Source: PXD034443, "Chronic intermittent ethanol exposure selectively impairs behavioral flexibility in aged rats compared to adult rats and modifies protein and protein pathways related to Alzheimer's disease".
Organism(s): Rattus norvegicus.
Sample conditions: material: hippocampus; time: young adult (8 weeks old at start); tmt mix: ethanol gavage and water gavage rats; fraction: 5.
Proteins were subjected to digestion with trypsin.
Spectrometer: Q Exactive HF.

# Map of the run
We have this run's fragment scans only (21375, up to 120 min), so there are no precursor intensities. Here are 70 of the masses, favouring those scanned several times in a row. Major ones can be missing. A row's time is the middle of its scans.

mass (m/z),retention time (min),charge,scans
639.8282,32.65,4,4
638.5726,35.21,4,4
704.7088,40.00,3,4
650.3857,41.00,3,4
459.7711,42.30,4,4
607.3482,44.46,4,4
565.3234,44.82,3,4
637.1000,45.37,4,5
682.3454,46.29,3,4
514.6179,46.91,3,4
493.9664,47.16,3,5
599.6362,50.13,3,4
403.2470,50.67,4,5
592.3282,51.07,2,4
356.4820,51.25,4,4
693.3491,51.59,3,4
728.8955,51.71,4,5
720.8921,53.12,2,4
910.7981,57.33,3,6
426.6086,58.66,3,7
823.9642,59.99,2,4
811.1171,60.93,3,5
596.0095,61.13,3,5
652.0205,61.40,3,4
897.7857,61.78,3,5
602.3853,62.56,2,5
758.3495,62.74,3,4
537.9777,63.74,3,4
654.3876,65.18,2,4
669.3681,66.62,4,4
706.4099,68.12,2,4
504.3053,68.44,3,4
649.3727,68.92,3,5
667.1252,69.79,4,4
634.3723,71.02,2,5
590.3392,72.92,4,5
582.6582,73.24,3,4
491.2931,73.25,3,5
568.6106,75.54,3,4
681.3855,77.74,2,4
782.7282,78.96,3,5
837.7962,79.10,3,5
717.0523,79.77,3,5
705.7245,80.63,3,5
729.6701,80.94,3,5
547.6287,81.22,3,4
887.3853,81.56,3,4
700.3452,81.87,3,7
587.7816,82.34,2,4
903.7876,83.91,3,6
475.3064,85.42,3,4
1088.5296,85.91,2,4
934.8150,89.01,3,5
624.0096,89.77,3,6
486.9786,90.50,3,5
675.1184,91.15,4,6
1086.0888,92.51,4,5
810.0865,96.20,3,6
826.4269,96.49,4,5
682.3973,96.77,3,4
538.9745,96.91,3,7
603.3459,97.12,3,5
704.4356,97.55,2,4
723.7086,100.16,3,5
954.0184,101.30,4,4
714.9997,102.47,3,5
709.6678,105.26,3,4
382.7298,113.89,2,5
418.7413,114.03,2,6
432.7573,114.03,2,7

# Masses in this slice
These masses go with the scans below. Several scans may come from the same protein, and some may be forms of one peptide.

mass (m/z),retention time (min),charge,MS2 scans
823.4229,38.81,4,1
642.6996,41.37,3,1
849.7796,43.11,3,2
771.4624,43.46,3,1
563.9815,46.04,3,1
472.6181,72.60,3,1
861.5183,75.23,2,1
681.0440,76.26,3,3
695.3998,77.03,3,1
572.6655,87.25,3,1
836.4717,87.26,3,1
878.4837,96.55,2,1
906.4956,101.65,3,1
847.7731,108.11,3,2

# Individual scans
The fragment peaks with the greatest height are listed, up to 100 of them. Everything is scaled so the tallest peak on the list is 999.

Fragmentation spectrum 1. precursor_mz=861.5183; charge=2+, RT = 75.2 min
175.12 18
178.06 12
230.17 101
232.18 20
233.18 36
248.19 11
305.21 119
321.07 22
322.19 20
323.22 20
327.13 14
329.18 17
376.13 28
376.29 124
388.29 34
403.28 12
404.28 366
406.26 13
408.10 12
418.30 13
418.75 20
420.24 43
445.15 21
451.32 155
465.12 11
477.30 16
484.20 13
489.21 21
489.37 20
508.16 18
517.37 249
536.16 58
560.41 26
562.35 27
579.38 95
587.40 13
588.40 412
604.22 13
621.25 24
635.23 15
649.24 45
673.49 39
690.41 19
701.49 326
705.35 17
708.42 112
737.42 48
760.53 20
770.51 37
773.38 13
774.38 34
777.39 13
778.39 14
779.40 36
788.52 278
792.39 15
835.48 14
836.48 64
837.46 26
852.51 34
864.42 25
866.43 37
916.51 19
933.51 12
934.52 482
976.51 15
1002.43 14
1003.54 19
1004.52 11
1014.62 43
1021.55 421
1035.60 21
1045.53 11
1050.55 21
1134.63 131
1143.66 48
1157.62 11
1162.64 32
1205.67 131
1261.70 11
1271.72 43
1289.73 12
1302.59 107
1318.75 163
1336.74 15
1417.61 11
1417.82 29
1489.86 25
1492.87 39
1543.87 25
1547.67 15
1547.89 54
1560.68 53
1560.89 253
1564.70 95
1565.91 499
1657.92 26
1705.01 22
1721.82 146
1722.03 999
Likeliest peptide: (+304.21)-VLAISPEEQK(+304.21)
Match probability: 0.99
Alternatives: none
Protein: Unconventional myosin-XVIIIa (Myo18a, D3ZFD0)
Peak identities: 305.21: tag ion, 376.29: a1, 404.28: b1, 451.32: y1, 484.20: internal-PEEQ, 489.37: a2, 517.37: b2, 560.41: a3, 562.35: y2-17, 579.38: y2, 588.40: b3, 673.49: a4, 690.41: y3-18, 701.49: b4, 708.42: y3, 760.53: a5, 770.51: b5-18, 788.52: b5, 837.46: y4, 852.51: p-18^2, 916.51: y5-18, 934.52: y5, 1003.54: y6-18, 1004.52: y6-17, 1014.62: b7, 1021.55: y6, 1134.63: y7, 1143.66: b8, 1205.67: y8, 1271.72: b9, 1318.75: y9, 1722.03: p

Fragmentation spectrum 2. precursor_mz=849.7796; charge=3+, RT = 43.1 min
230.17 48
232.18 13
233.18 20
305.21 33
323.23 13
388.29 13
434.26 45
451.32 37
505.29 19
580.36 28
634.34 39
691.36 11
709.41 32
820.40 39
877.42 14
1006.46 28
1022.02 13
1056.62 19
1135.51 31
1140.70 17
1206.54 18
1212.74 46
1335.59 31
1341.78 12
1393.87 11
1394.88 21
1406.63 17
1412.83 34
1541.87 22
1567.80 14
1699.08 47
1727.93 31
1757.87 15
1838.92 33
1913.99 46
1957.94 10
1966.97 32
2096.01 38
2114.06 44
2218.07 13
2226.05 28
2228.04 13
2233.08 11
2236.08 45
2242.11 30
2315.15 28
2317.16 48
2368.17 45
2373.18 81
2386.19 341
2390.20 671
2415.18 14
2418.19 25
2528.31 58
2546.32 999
Likeliest peptide: (+304.21)-EAEGEGEEAEAK(+304.21)EEK(+304.21)
Match probability: 0.99
Alternatives: none
Protein: Neurofilament medium polypeptide (Nefm, P12839)
Peak identities: 305.21: tag ion, 434.26: b1, 451.32: y1, 505.29: b2, 580.36: y2, 634.34: b3, 691.36: b4, 709.41: y3, 820.40: b5, 877.42: b6, 1006.46: b7, 1022.02: y13^2, 1135.51: b8, 1206.54: b9, 1212.74: y5, 1335.59: b10, 1341.78: y6, 1406.63: b11, 1412.83: y7, 1541.87: y8, 1727.93: y10, 1838.92: b12, 1913.99: y12, 2114.06: y14

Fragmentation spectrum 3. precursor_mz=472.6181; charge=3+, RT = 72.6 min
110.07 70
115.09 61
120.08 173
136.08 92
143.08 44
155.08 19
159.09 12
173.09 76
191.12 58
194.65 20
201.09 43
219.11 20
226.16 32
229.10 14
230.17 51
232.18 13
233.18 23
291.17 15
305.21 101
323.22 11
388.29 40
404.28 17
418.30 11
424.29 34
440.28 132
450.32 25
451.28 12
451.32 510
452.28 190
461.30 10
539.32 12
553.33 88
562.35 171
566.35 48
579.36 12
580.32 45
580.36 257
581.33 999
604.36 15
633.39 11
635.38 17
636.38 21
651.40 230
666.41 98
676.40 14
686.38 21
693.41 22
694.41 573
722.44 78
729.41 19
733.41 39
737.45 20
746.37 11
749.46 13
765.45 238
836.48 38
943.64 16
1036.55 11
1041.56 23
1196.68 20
Likeliest peptide: (+304.21)-FEIAAEK(+304.21)
Match probability: 0.99
Alternatives: none
Protein: Phytanoyl-CoA hydroxylase-interacting protein-like (Phyhipl, Q6AYN4)
Peak identities: 115.09: internal-AA-28, 120.08: imm. F, 143.08: internal-AA, 173.09: internal-AE-28, 201.09: internal-AE, 226.16: y1^2, 305.21: tag ion, 424.29: a1, 451.32: y1, 452.28: b1, 553.33: a2, 562.35: y2-18, 580.36: y2, 581.33: b2, 633.39: y3-18, 651.40: y3, 666.41: a3, 676.40: b3-18, 694.41: b3, 722.44: y4, 737.45: a4, 765.45: b4, 836.48: b5

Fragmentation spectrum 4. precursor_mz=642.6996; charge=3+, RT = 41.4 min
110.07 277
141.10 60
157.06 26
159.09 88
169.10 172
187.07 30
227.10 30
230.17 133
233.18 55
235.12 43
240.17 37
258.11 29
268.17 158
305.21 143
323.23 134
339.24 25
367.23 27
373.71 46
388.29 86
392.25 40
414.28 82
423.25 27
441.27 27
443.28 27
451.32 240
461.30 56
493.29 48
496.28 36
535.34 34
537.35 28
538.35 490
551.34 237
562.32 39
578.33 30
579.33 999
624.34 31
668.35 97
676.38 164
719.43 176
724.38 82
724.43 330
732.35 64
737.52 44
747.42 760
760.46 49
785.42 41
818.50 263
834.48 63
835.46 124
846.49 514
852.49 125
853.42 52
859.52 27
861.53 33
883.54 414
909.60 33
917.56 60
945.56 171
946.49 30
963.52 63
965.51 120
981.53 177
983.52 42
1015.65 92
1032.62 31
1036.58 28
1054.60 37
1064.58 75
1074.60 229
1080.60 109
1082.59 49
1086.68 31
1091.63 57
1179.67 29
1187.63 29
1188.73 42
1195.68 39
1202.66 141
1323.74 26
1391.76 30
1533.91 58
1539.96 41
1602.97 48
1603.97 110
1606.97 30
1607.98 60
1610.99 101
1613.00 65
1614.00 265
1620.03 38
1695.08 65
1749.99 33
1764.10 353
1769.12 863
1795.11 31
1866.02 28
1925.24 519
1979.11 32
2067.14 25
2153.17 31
Likeliest peptide: (+304.21)-HHPAVVEQWSK(+304.21)
Match probability: 0.99
Alternatives: none
Protein: Ral GTPase-activating protein subunit beta (Ralgapb, P86410)
Peak identities: 110.07: imm. H, 141.10: internal-PA-28, 159.09: imm. W, 169.10: internal-PA, 235.12: internal-HP, 258.11: internal-EQ, 268.17: internal-PAV, 305.21: tag ion, 367.23: internal-PAVV, 414.28: a1, 451.32: y1, 496.28: internal-PAVVE, 538.35: y2, 551.34: a2, 579.33: b2, 624.34: internal-PAVVEQ, 676.38: b3, 719.43: a4, 724.43: y3, 747.42: b4, 818.50: a5, 834.48: y4-18, 835.46: y4-17, 846.49: b5, 852.49: y4, 917.56: a6, 945.56: b6, 963.52: y5-18, 981.53: y5, 1074.60: b7, 1080.60: y6, 1179.67: y7, 1202.66: b8

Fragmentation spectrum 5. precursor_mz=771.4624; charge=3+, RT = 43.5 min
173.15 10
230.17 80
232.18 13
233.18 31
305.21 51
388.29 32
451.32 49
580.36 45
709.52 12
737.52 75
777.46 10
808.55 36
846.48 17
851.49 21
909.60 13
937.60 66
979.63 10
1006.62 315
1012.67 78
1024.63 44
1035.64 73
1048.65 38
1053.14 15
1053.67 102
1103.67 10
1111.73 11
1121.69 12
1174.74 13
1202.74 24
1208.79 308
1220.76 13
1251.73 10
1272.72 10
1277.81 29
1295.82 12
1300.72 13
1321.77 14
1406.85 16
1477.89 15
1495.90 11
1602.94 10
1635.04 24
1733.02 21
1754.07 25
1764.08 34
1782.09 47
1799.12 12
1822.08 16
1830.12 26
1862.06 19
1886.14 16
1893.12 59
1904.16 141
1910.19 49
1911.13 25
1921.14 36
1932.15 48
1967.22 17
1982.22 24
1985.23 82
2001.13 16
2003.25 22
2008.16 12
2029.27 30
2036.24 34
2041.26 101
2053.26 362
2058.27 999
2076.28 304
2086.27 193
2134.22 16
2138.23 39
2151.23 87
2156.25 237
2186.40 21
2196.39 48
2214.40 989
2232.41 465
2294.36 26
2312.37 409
Likeliest peptide: (+304.21)-K(+304.21)AES(+79.97)PVK(+304.21)EK(+304.21)
Match probability: 0.98
Alternatives: none
Protein: Neurofilament medium polypeptide (Nefm, P12839)
Peak identities: 305.21: tag ion, 451.32: y1, 580.36: y2, 709.52: a1, 737.52: b1, 808.55: b2, 909.60: a3, 937.60: b3, 1006.62: b4-98, 1012.67: y3, 1103.67: b5-98, 1111.73: y4, 1202.74: b6-98, 1208.79: y5, 1272.72: a6, 1277.81: y6-98, 1300.72: b6, 1406.85: y7-98, 1477.89: y8-98, 1635.04: b7-98, 1733.02: b7, 1764.08: b8-98, 1862.06: b8, 2312.37: p

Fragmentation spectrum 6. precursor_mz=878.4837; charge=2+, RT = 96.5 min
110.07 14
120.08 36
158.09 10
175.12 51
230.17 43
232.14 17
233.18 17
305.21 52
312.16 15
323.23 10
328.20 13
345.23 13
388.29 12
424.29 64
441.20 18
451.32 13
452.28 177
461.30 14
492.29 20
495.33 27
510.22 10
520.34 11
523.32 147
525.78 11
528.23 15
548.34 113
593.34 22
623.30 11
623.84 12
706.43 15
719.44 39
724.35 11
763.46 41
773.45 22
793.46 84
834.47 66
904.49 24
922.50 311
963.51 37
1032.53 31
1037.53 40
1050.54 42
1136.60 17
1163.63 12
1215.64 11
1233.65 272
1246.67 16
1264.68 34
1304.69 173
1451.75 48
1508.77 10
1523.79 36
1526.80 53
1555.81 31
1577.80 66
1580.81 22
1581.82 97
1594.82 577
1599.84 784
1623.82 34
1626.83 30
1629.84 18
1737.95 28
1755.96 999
Likeliest peptide: (+304.21)-FAPVDESITFIGR
Match probability: 0.99
Alternatives: none
Protein: WASH complex subunit 5 (Washc5, A0A8I6AFP0)
Peak identities: 120.08: imm. F, 158.09: y1-17, 175.12: y1, 232.14: y2, 305.21: tag ion, 312.16: internal-PVD, 328.20: y3-17, 345.23: y3, 424.29: a1, 441.20: internal-PVDE, 452.28: b1, 492.29: y4, 495.33: a2, 523.32: b2, 528.23: internal-PVDES, 593.34: y5, 706.43: y6, 719.44: b4, 793.46: y7, 834.47: b5, 904.49: y8-18, 922.50: y8, 963.51: b6, 1032.53: b7-18, 1037.53: y9, 1050.54: b7, 1136.60: y10, 1163.63: b8, 1215.64: y11-18, 1233.65: y11, 1246.67: b9-18, 1264.68: b9, 1304.69: y12, 1755.96: p

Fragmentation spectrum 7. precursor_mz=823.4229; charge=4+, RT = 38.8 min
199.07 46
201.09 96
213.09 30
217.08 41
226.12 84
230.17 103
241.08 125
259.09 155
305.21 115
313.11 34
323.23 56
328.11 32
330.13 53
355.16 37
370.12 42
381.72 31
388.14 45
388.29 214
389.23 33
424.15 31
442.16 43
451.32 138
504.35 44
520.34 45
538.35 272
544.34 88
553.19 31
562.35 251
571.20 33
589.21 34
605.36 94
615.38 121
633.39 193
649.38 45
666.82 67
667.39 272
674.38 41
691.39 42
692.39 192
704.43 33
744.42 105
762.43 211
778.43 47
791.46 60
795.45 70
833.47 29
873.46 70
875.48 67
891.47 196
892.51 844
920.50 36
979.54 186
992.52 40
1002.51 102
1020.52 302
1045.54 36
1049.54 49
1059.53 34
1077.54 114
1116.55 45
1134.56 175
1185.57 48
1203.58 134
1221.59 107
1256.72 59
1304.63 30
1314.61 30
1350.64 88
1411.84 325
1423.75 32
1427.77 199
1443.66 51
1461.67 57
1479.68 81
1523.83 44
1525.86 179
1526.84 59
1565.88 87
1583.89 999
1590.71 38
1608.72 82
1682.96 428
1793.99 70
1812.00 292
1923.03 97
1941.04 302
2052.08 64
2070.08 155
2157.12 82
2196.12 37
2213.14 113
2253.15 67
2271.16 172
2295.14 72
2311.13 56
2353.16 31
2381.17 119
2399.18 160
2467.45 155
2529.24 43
Likeliest peptide: EK(+304.21)AEEEGGSEEEVGDK(+304.21)SPQESK(+304.21)
Match probability: 0.99
Alternatives: none
Protein: Neurofilament medium polypeptide (Nefm, P12839)
Peak identities: 199.07: internal-SE-18, 201.09: internal-AE, 217.08: internal-SE, 226.12: internal-PQ, 241.08: internal-EE-18, 259.09: internal-EE, 305.21: tag ion, 330.13: internal-AEE, 355.16: internal-PQE, 370.12: internal-EEE-18, 381.72: b4^2, 388.14: internal-EEE, 389.23: y4-18^2, 451.32: y1, 504.35: internal-K(+304.21)A, 520.34: y2-18, 538.35: y2, 544.34: b2-18, 562.35: b2, 605.36: internal-GDK(+304.21), 615.38: b3-18, 633.39: b3, 649.38: y3-18, 666.82: b10-18^2, 667.39: y3, 692.39: internal-GDK(+304.21)S, 704.43: internal-VGDK(+304.21), 744.42: b4-18, 762.43: b4, 778.43: y4-17, 795.45: y4, 833.47: y10-17^2, 873.46: b5-18, 875.48: y5-17, 891.47: b5, 892.51: y5, 979.54: y6, 992.52: a6, 1002.51: b6-18, 1020.52: b6, 1049.54: a7, 1059.53: b7-18, 1077.54: b7, 1116.55: b8-18, 1134.56: b8, 1203.58: b9-18, 1221.59: b9, 1350.64: b10, 1411.84: y7, 1461.67: b11-18, 1479.68: b11, 1565.88: y9-18, 1583.89: y9, 1590.71: b12-18, 1608.72: b12, 1682.96: y10, 1793.99: y11-18, 1812.00: y11, 1923.03: y12-18, 1941.04: y12, 2052.08: y13-18, 2070.08: y13, 2157.12: y14, 2196.12: y15-18, 2253.15: y16-18, 2271.16: y16, 2381.17: b17-18, 2399.18: b17, 2529.24: y18

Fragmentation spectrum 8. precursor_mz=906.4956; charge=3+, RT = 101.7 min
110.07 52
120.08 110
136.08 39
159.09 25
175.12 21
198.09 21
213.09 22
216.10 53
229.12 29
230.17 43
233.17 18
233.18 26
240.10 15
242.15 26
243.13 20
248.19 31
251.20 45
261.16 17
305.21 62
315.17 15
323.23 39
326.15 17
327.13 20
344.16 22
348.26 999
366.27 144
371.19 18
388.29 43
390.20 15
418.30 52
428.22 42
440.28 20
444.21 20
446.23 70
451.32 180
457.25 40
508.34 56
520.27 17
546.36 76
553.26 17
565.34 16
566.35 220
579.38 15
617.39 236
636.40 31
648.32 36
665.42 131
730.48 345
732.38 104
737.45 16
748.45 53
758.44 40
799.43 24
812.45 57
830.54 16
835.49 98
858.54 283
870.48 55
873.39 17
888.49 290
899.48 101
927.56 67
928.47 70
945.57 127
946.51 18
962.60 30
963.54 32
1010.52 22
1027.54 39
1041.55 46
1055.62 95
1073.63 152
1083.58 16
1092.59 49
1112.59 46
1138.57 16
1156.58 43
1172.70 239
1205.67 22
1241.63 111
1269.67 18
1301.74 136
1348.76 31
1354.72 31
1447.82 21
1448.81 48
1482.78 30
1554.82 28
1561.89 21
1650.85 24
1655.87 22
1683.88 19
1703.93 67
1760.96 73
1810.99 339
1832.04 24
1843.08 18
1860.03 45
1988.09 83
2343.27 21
Likeliest peptide: (+304.21)-LQALQSQVEFLEQSM(+15.99)VDK(+304.21)
Match probability: 0.99
Alternatives: none
Protein: Unconventional myosin-XVIIIa (Myo18a, D3ZFD0)
Peak identities: 120.08: imm. F, 305.21: tag ion, 315.17: internal-SQV, 326.15: internal-QSQ-18, 344.16: internal-QSQ, 371.19: internal-LEQ, 390.20: internal-EFL, 418.30: b1, 444.21: internal-SQVE, 451.32: y1, 546.36: b2, 566.35: y2, 617.39: b3, 665.42: y3, 730.48: b4, 748.45: y4-64, 812.45: y4, 830.54: a5, 835.49: y5-64, 858.54: b5, 899.48: y5, 927.56: b6-18, 945.57: b6, 963.54: y6-64, 1010.52: y6-17, 1027.54: y6, 1055.62: b7-18, 1073.63: b7, 1092.59: y7-64, 1138.57: y7-18, 1156.58: y7, 1172.70: b8, 1205.67: y8-64, 1269.67: y8, 1301.74: b9, 1448.81: b10, 1561.89: b11

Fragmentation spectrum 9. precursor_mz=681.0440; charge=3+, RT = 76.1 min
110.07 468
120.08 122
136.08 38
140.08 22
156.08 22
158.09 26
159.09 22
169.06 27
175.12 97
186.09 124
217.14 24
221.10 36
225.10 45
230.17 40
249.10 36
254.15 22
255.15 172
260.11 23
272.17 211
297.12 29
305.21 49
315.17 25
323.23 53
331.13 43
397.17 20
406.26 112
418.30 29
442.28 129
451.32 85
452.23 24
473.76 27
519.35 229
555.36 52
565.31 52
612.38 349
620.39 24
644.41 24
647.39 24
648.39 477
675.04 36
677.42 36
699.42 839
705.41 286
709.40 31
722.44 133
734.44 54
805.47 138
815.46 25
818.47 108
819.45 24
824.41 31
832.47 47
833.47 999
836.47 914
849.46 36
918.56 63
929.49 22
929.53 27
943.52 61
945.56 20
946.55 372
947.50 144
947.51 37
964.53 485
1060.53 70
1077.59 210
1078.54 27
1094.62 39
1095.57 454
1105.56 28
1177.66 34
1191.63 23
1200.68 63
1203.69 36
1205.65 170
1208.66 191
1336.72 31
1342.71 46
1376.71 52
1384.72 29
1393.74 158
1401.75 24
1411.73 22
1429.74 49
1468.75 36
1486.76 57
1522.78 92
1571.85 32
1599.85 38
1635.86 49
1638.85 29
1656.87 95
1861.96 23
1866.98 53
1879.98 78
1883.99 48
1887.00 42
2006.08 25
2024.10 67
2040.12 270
Likeliest peptide: (+304.21)-TLEGQLMQHSGLGIPR
Match probability: 0.99
Alternatives: none
Protein: Unconventional myosin-XVIIIa (Myo18a, D3ZFD0)
Peak identities: 110.07: imm. H, 158.09: y1-17, 175.12: y1, 186.09: internal-GQ, 225.10: internal-HS, 255.15: y2-17, 260.11: internal-MQ, 272.17: y2, 305.21: tag ion, 315.17: internal-SGLG, 397.17: internal-MQH, 406.26: b1, 442.28: y4, 473.76: y9-18^2, 519.35: b2, 555.36: y5, 612.38: y6, 620.39: a3, 648.39: b3, 675.04: p-18^3, 677.42: a4, 699.42: y7, 705.41: b4, 805.47: a5, 815.46: b5-18, 818.47: y8-18, 819.45: y8-17, 833.47: b5, 836.47: y8, 918.56: a6, 929.53: b6-17, 946.55: b6, 947.51: y9-17, 964.53: y9, 1077.59: b7, 1078.54: y10-17, 1095.57: y10, 1177.66: a8, 1191.63: y11-17, 1205.65: b8, 1208.66: y11, 1336.72: y12, 1342.71: b9, 1376.71: y13-17, 1393.74: y13, 1401.75: a10, 1411.73: b10-18, 1429.74: b10, 1468.75: b11-18, 1486.76: b11, 1522.78: y14, 1571.85: a12, 1599.85: b12, 1635.86: y15, 1638.85: b13-18, 1656.87: b13

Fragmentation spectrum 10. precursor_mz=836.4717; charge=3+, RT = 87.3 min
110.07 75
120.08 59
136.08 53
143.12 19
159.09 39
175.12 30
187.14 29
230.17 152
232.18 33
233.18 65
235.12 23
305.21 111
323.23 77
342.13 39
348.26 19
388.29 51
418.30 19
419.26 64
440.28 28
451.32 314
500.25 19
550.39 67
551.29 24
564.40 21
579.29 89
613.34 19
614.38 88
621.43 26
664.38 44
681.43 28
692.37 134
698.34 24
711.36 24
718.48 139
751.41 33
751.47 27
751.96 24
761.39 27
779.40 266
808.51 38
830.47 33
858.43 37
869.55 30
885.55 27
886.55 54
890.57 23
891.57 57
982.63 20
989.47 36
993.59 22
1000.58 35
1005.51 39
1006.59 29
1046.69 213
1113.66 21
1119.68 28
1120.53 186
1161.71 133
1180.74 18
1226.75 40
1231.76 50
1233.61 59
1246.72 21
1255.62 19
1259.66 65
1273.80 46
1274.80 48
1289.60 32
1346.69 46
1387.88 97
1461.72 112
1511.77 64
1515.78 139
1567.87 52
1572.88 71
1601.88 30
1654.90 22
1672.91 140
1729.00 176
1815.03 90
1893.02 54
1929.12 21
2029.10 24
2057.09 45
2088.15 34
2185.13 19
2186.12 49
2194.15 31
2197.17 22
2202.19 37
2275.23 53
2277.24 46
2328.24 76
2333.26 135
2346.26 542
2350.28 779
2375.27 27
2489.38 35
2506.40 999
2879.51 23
Likeliest peptide: (+304.21)-NC(+57.02)LSPEDIIDK(+304.21)YK(+304.21)
Match probability: 0.99
Alternatives: none
Protein: Trafficking protein particle complex subunit 9 (Trappc9, E9PU02)
Peak identities: 136.08: imm. Y, 305.21: tag ion, 342.13: internal-PED, 419.26: b1, 451.32: y1, 551.29: a2, 579.29: b2, 614.38: y2, 664.38: a3, 692.37: b3, 751.41: a4, 751.96: y7^2, 761.39: b4-18, 779.40: b4, 830.47: p-18^3, 1005.51: b6, 1046.69: y3, 1120.53: b7, 1161.71: y4, 1233.61: b8, 1274.80: y5, 1346.69: b9, 1387.88: y6, 1461.72: b10, 1729.00: y9, 1929.12: y11, 2029.10: a12, 2057.09: b12

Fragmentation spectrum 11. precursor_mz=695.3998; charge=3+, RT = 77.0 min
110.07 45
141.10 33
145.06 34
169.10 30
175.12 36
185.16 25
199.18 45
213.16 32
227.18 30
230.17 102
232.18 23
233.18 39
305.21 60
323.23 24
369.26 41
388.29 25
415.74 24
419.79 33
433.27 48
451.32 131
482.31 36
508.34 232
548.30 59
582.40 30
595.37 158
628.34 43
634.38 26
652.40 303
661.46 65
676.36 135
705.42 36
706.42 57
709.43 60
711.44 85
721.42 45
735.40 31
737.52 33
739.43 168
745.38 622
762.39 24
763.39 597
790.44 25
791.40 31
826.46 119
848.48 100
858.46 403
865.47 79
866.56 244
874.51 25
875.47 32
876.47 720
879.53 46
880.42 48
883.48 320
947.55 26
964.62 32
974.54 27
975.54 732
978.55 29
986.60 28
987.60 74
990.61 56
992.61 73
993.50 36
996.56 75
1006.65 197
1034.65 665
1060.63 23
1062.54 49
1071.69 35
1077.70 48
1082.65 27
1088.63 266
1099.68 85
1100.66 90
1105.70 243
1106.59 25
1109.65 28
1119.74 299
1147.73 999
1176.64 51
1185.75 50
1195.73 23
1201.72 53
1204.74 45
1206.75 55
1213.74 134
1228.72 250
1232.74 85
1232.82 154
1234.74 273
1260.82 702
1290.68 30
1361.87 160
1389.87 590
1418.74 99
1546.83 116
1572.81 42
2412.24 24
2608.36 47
Likeliest peptide: (+304.21)-QDQSIVLLGSSGSGK(+304.21)
Match probability: 0.99
Alternatives: none
Protein: Unconventional myosin-XVIIIa (Myo18a, D3ZFD0)
Peak identities: 145.06: internal-GS, 185.16: internal-IV-28, 199.18: internal-LL-28, 213.16: internal-IV, 227.18: internal-LL, 305.21: tag ion, 433.27: b1, 451.32: y1, 508.34: y2, 548.30: b2, 595.37: y3, 634.38: y4-18, 652.40: y4, 676.36: b3, 721.42: y5-18, 735.40: a4, 739.43: y5, 745.38: b4-18, 763.39: b4, 826.46: y6, 848.48: a5, 858.46: b5-18, 865.47: y7-18, 876.47: b5, 883.48: y7, 947.55: a6, 975.54: b6, 978.55: y8-18, 996.56: y8, 1060.63: a7, 1088.63: b7, 1109.65: y9, 1201.72: b8

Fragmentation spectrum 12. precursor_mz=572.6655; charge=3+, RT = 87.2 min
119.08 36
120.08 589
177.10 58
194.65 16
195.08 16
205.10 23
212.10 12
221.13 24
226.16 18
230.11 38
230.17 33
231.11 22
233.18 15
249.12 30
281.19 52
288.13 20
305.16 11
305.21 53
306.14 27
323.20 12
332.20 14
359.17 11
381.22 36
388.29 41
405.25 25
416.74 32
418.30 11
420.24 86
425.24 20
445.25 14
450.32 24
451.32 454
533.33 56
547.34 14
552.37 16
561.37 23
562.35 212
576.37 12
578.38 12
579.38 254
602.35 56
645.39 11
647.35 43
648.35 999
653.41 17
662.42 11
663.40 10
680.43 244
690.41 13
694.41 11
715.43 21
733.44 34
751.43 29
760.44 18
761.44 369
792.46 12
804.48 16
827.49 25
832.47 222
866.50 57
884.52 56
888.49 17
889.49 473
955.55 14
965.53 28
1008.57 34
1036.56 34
Likeliest peptide: (+304.21)-DLDIAGFTQK(+304.21)
Match probability: 0.99
Alternatives: none
Protein: Unconventional myosin-XVIIIa (Myo18a, D3ZFD0)
Peak identities: 120.08: imm. F, 177.10: internal-GF-28, 205.10: internal-GF, 212.10: internal-TQ-18, 221.13: internal-FT-28, 226.16: y1^2, 230.11: internal-TQ, 231.11: internal-FT-18, 249.12: internal-FT, 288.13: internal-GFT-18, 305.21: tag ion, 306.14: internal-GFT, 332.20: y3-17^2, 405.25: y4-18^2, 420.24: b1, 451.32: y1, 533.33: b2, 561.37: y2-18, 562.35: y2-17, 579.38: y2, 648.35: b3, 662.42: y3-18, 663.40: y3-17, 680.43: y3, 733.44: a4, 761.44: b4, 804.48: a5, 827.49: y4, 832.47: b5, 866.50: y5-18, 884.52: y5, 889.49: b6, 955.55: y6, 1008.57: a7, 1036.56: b7

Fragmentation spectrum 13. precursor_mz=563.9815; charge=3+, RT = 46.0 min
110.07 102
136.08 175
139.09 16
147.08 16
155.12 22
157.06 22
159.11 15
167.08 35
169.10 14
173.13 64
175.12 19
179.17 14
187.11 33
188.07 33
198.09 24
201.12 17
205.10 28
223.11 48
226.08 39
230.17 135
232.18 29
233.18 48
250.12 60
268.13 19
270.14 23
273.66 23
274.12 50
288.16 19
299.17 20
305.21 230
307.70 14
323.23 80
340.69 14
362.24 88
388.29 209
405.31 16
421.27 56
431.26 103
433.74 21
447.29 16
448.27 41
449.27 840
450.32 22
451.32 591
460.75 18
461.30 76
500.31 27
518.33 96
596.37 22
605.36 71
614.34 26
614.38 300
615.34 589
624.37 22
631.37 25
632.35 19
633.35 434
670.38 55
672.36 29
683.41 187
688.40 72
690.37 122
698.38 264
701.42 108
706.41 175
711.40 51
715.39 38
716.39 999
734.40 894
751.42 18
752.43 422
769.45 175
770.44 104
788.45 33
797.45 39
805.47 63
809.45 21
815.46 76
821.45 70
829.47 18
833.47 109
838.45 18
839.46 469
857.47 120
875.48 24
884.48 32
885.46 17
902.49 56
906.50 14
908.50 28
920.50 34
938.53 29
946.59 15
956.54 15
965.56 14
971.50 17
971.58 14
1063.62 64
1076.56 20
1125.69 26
Likeliest peptide: (+304.21)-GSPSTVS(-18.01)SSYK(+304.21)
Match probability: 0.50
Alternatives: (+304.21)-GSPSTVSS(-18.01)SYK(+304.21) (confidence 0.25); (+304.21)-GSPSTVSSS(-18.01)YK(+304.21) (confidence 0.05); (+304.21)-GSPST(-18.01)VSSSYK(+304.21) (confidence 0.05)
Same sequence; the site is what is uncertain.
Protein: Neurofilament medium polypeptide (Nefm, P12839)
Peak identities for the first candidate: 136.08: imm. Y, 157.06: internal-S(-18.01)S, 169.10: internal-VS(-18.01), 173.13: internal-TV-28, 201.12: internal-TV, 270.14: internal-TVS(-18.01), 288.16: internal-STV, 305.21: tag ion, 307.70: y2^2, 362.24: b1, 421.27: a2, 431.26: b2-18, 449.27: b2, 451.32: y1, 518.33: a3, 596.37: y2-18, 605.36: a4, 614.38: y2, 615.34: b4-18, 633.35: b4, 683.41: y3-18, 701.42: y3, 706.41: a5, 716.39: b5-18, 734.40: b5, 770.44: y4-18, 788.45: y4, 805.47: a6, 815.46: b6-18, 833.47: b6, 839.46: y5-18, 857.47: y5, 884.48: b7-18, 902.49: b7, 938.53: y6-18, 956.54: y6, 1076.56: b9

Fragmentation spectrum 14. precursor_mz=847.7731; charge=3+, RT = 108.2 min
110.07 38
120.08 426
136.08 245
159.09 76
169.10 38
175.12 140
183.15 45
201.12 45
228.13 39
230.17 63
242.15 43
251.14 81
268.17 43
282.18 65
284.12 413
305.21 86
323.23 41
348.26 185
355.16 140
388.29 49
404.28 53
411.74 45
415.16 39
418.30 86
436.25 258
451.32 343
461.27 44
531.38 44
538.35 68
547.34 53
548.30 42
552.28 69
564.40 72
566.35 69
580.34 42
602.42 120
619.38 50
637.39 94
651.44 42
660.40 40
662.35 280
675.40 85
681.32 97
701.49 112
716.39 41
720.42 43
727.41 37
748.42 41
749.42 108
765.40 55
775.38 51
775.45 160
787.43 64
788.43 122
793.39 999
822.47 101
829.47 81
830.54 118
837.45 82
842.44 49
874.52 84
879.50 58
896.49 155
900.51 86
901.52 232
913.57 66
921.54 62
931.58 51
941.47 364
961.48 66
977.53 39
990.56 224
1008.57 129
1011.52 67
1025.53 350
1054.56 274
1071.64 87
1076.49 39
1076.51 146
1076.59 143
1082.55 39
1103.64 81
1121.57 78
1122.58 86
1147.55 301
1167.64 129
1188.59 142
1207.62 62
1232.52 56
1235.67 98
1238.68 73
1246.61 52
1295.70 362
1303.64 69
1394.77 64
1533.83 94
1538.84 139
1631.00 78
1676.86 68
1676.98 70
Likeliest peptide: (+304.21)-MPEMPADAVGALLFLEDYVR
Match probability: 0.99
Alternatives: none
Protein: WASH complex subunit 5 (Washc5, A0A8I6AFP0)
Peak identities: 120.08: imm. F, 136.08: imm. Y, 175.12: y1, 228.13: internal-AVG, 242.15: internal-GAL, 284.12: internal-PAD, 305.21: tag ion, 355.16: internal-PADA, 415.16: internal-MPAD, 436.25: b1, 552.28: y4, 662.35: b3, 681.32: y5, 765.40: a4, 775.38: b4-18, 793.39: b4, 941.47: y7, 961.48: b6, 1054.56: y8, 1076.51: b7, 1147.55: b8, 1167.64: y9, 1238.68: y10, 1246.61: b9, 1295.70: y11, 1303.64: b10, 1394.77: y12

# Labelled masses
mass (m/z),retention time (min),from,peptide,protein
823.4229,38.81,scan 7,EK(+304.21)AEEEGGSEEEVGDK(+304.21)SPQESK(+304.21),Nefm
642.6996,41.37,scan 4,(+304.21)-HHPAVVEQWSK(+304.21),Ralgapb
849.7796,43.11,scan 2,(+304.21)-EAEGEGEEAEAK(+304.21)EEK(+304.21),Nefm
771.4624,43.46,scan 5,(+304.21)-K(+304.21)AES(+79.97)PVK(+304.21)EK(+304.21),Nefm
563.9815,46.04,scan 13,(+304.21)-GSPSTVS(-18.01)SSYK(+304.21) (site uncertain),Nefm
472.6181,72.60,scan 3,(+304.21)-FEIAAEK(+304.21),Phyhipl
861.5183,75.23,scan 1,(+304.21)-VLAISPEEQK(+304.21),Myo18a
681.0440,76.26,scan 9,(+304.21)-TLEGQLMQHSGLGIPR,Myo18a
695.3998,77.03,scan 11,(+304.21)-QDQSIVLLGSSGSGK(+304.21),Myo18a
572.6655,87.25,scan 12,(+304.21)-DLDIAGFTQK(+304.21),Myo18a
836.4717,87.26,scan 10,(+304.21)-NC(+57.02)LSPEDIIDK(+304.21)YK(+304.21),Trappc9
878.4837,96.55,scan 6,(+304.21)-FAPVDESITFIGR,Washc5
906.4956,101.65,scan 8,(+304.21)-LQALQSQVEFLEQSM(+15.99)VDK(+304.21),Myo18a
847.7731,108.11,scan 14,(+304.21)-MPEMPADAVGALLFLEDYVR,Washc5

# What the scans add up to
- Scans 1, 8, 9, 11 and 12: 5 peptides of Unconventional myosin-XVIIIa (Myo18a, D3ZFD0). These scans cover residues 171-186, 490-504, 651-660, 1496-1505 and 1787-1804 of its 2044 residues.
- Scans 2, 5, 7 and 13: 4 peptides of Neurofilament medium polypeptide (Nefm, P12839). These scans cover residues 44-54, 565-579, 664-672 and 705-726 of its 846 residues.
- Scans 6 and 14: 2 peptides of WASH complex subunit 5 (Washc5, A0A8I6AFP0). These scans cover residues 811-823 and 1115-1134 of its 1161 residues.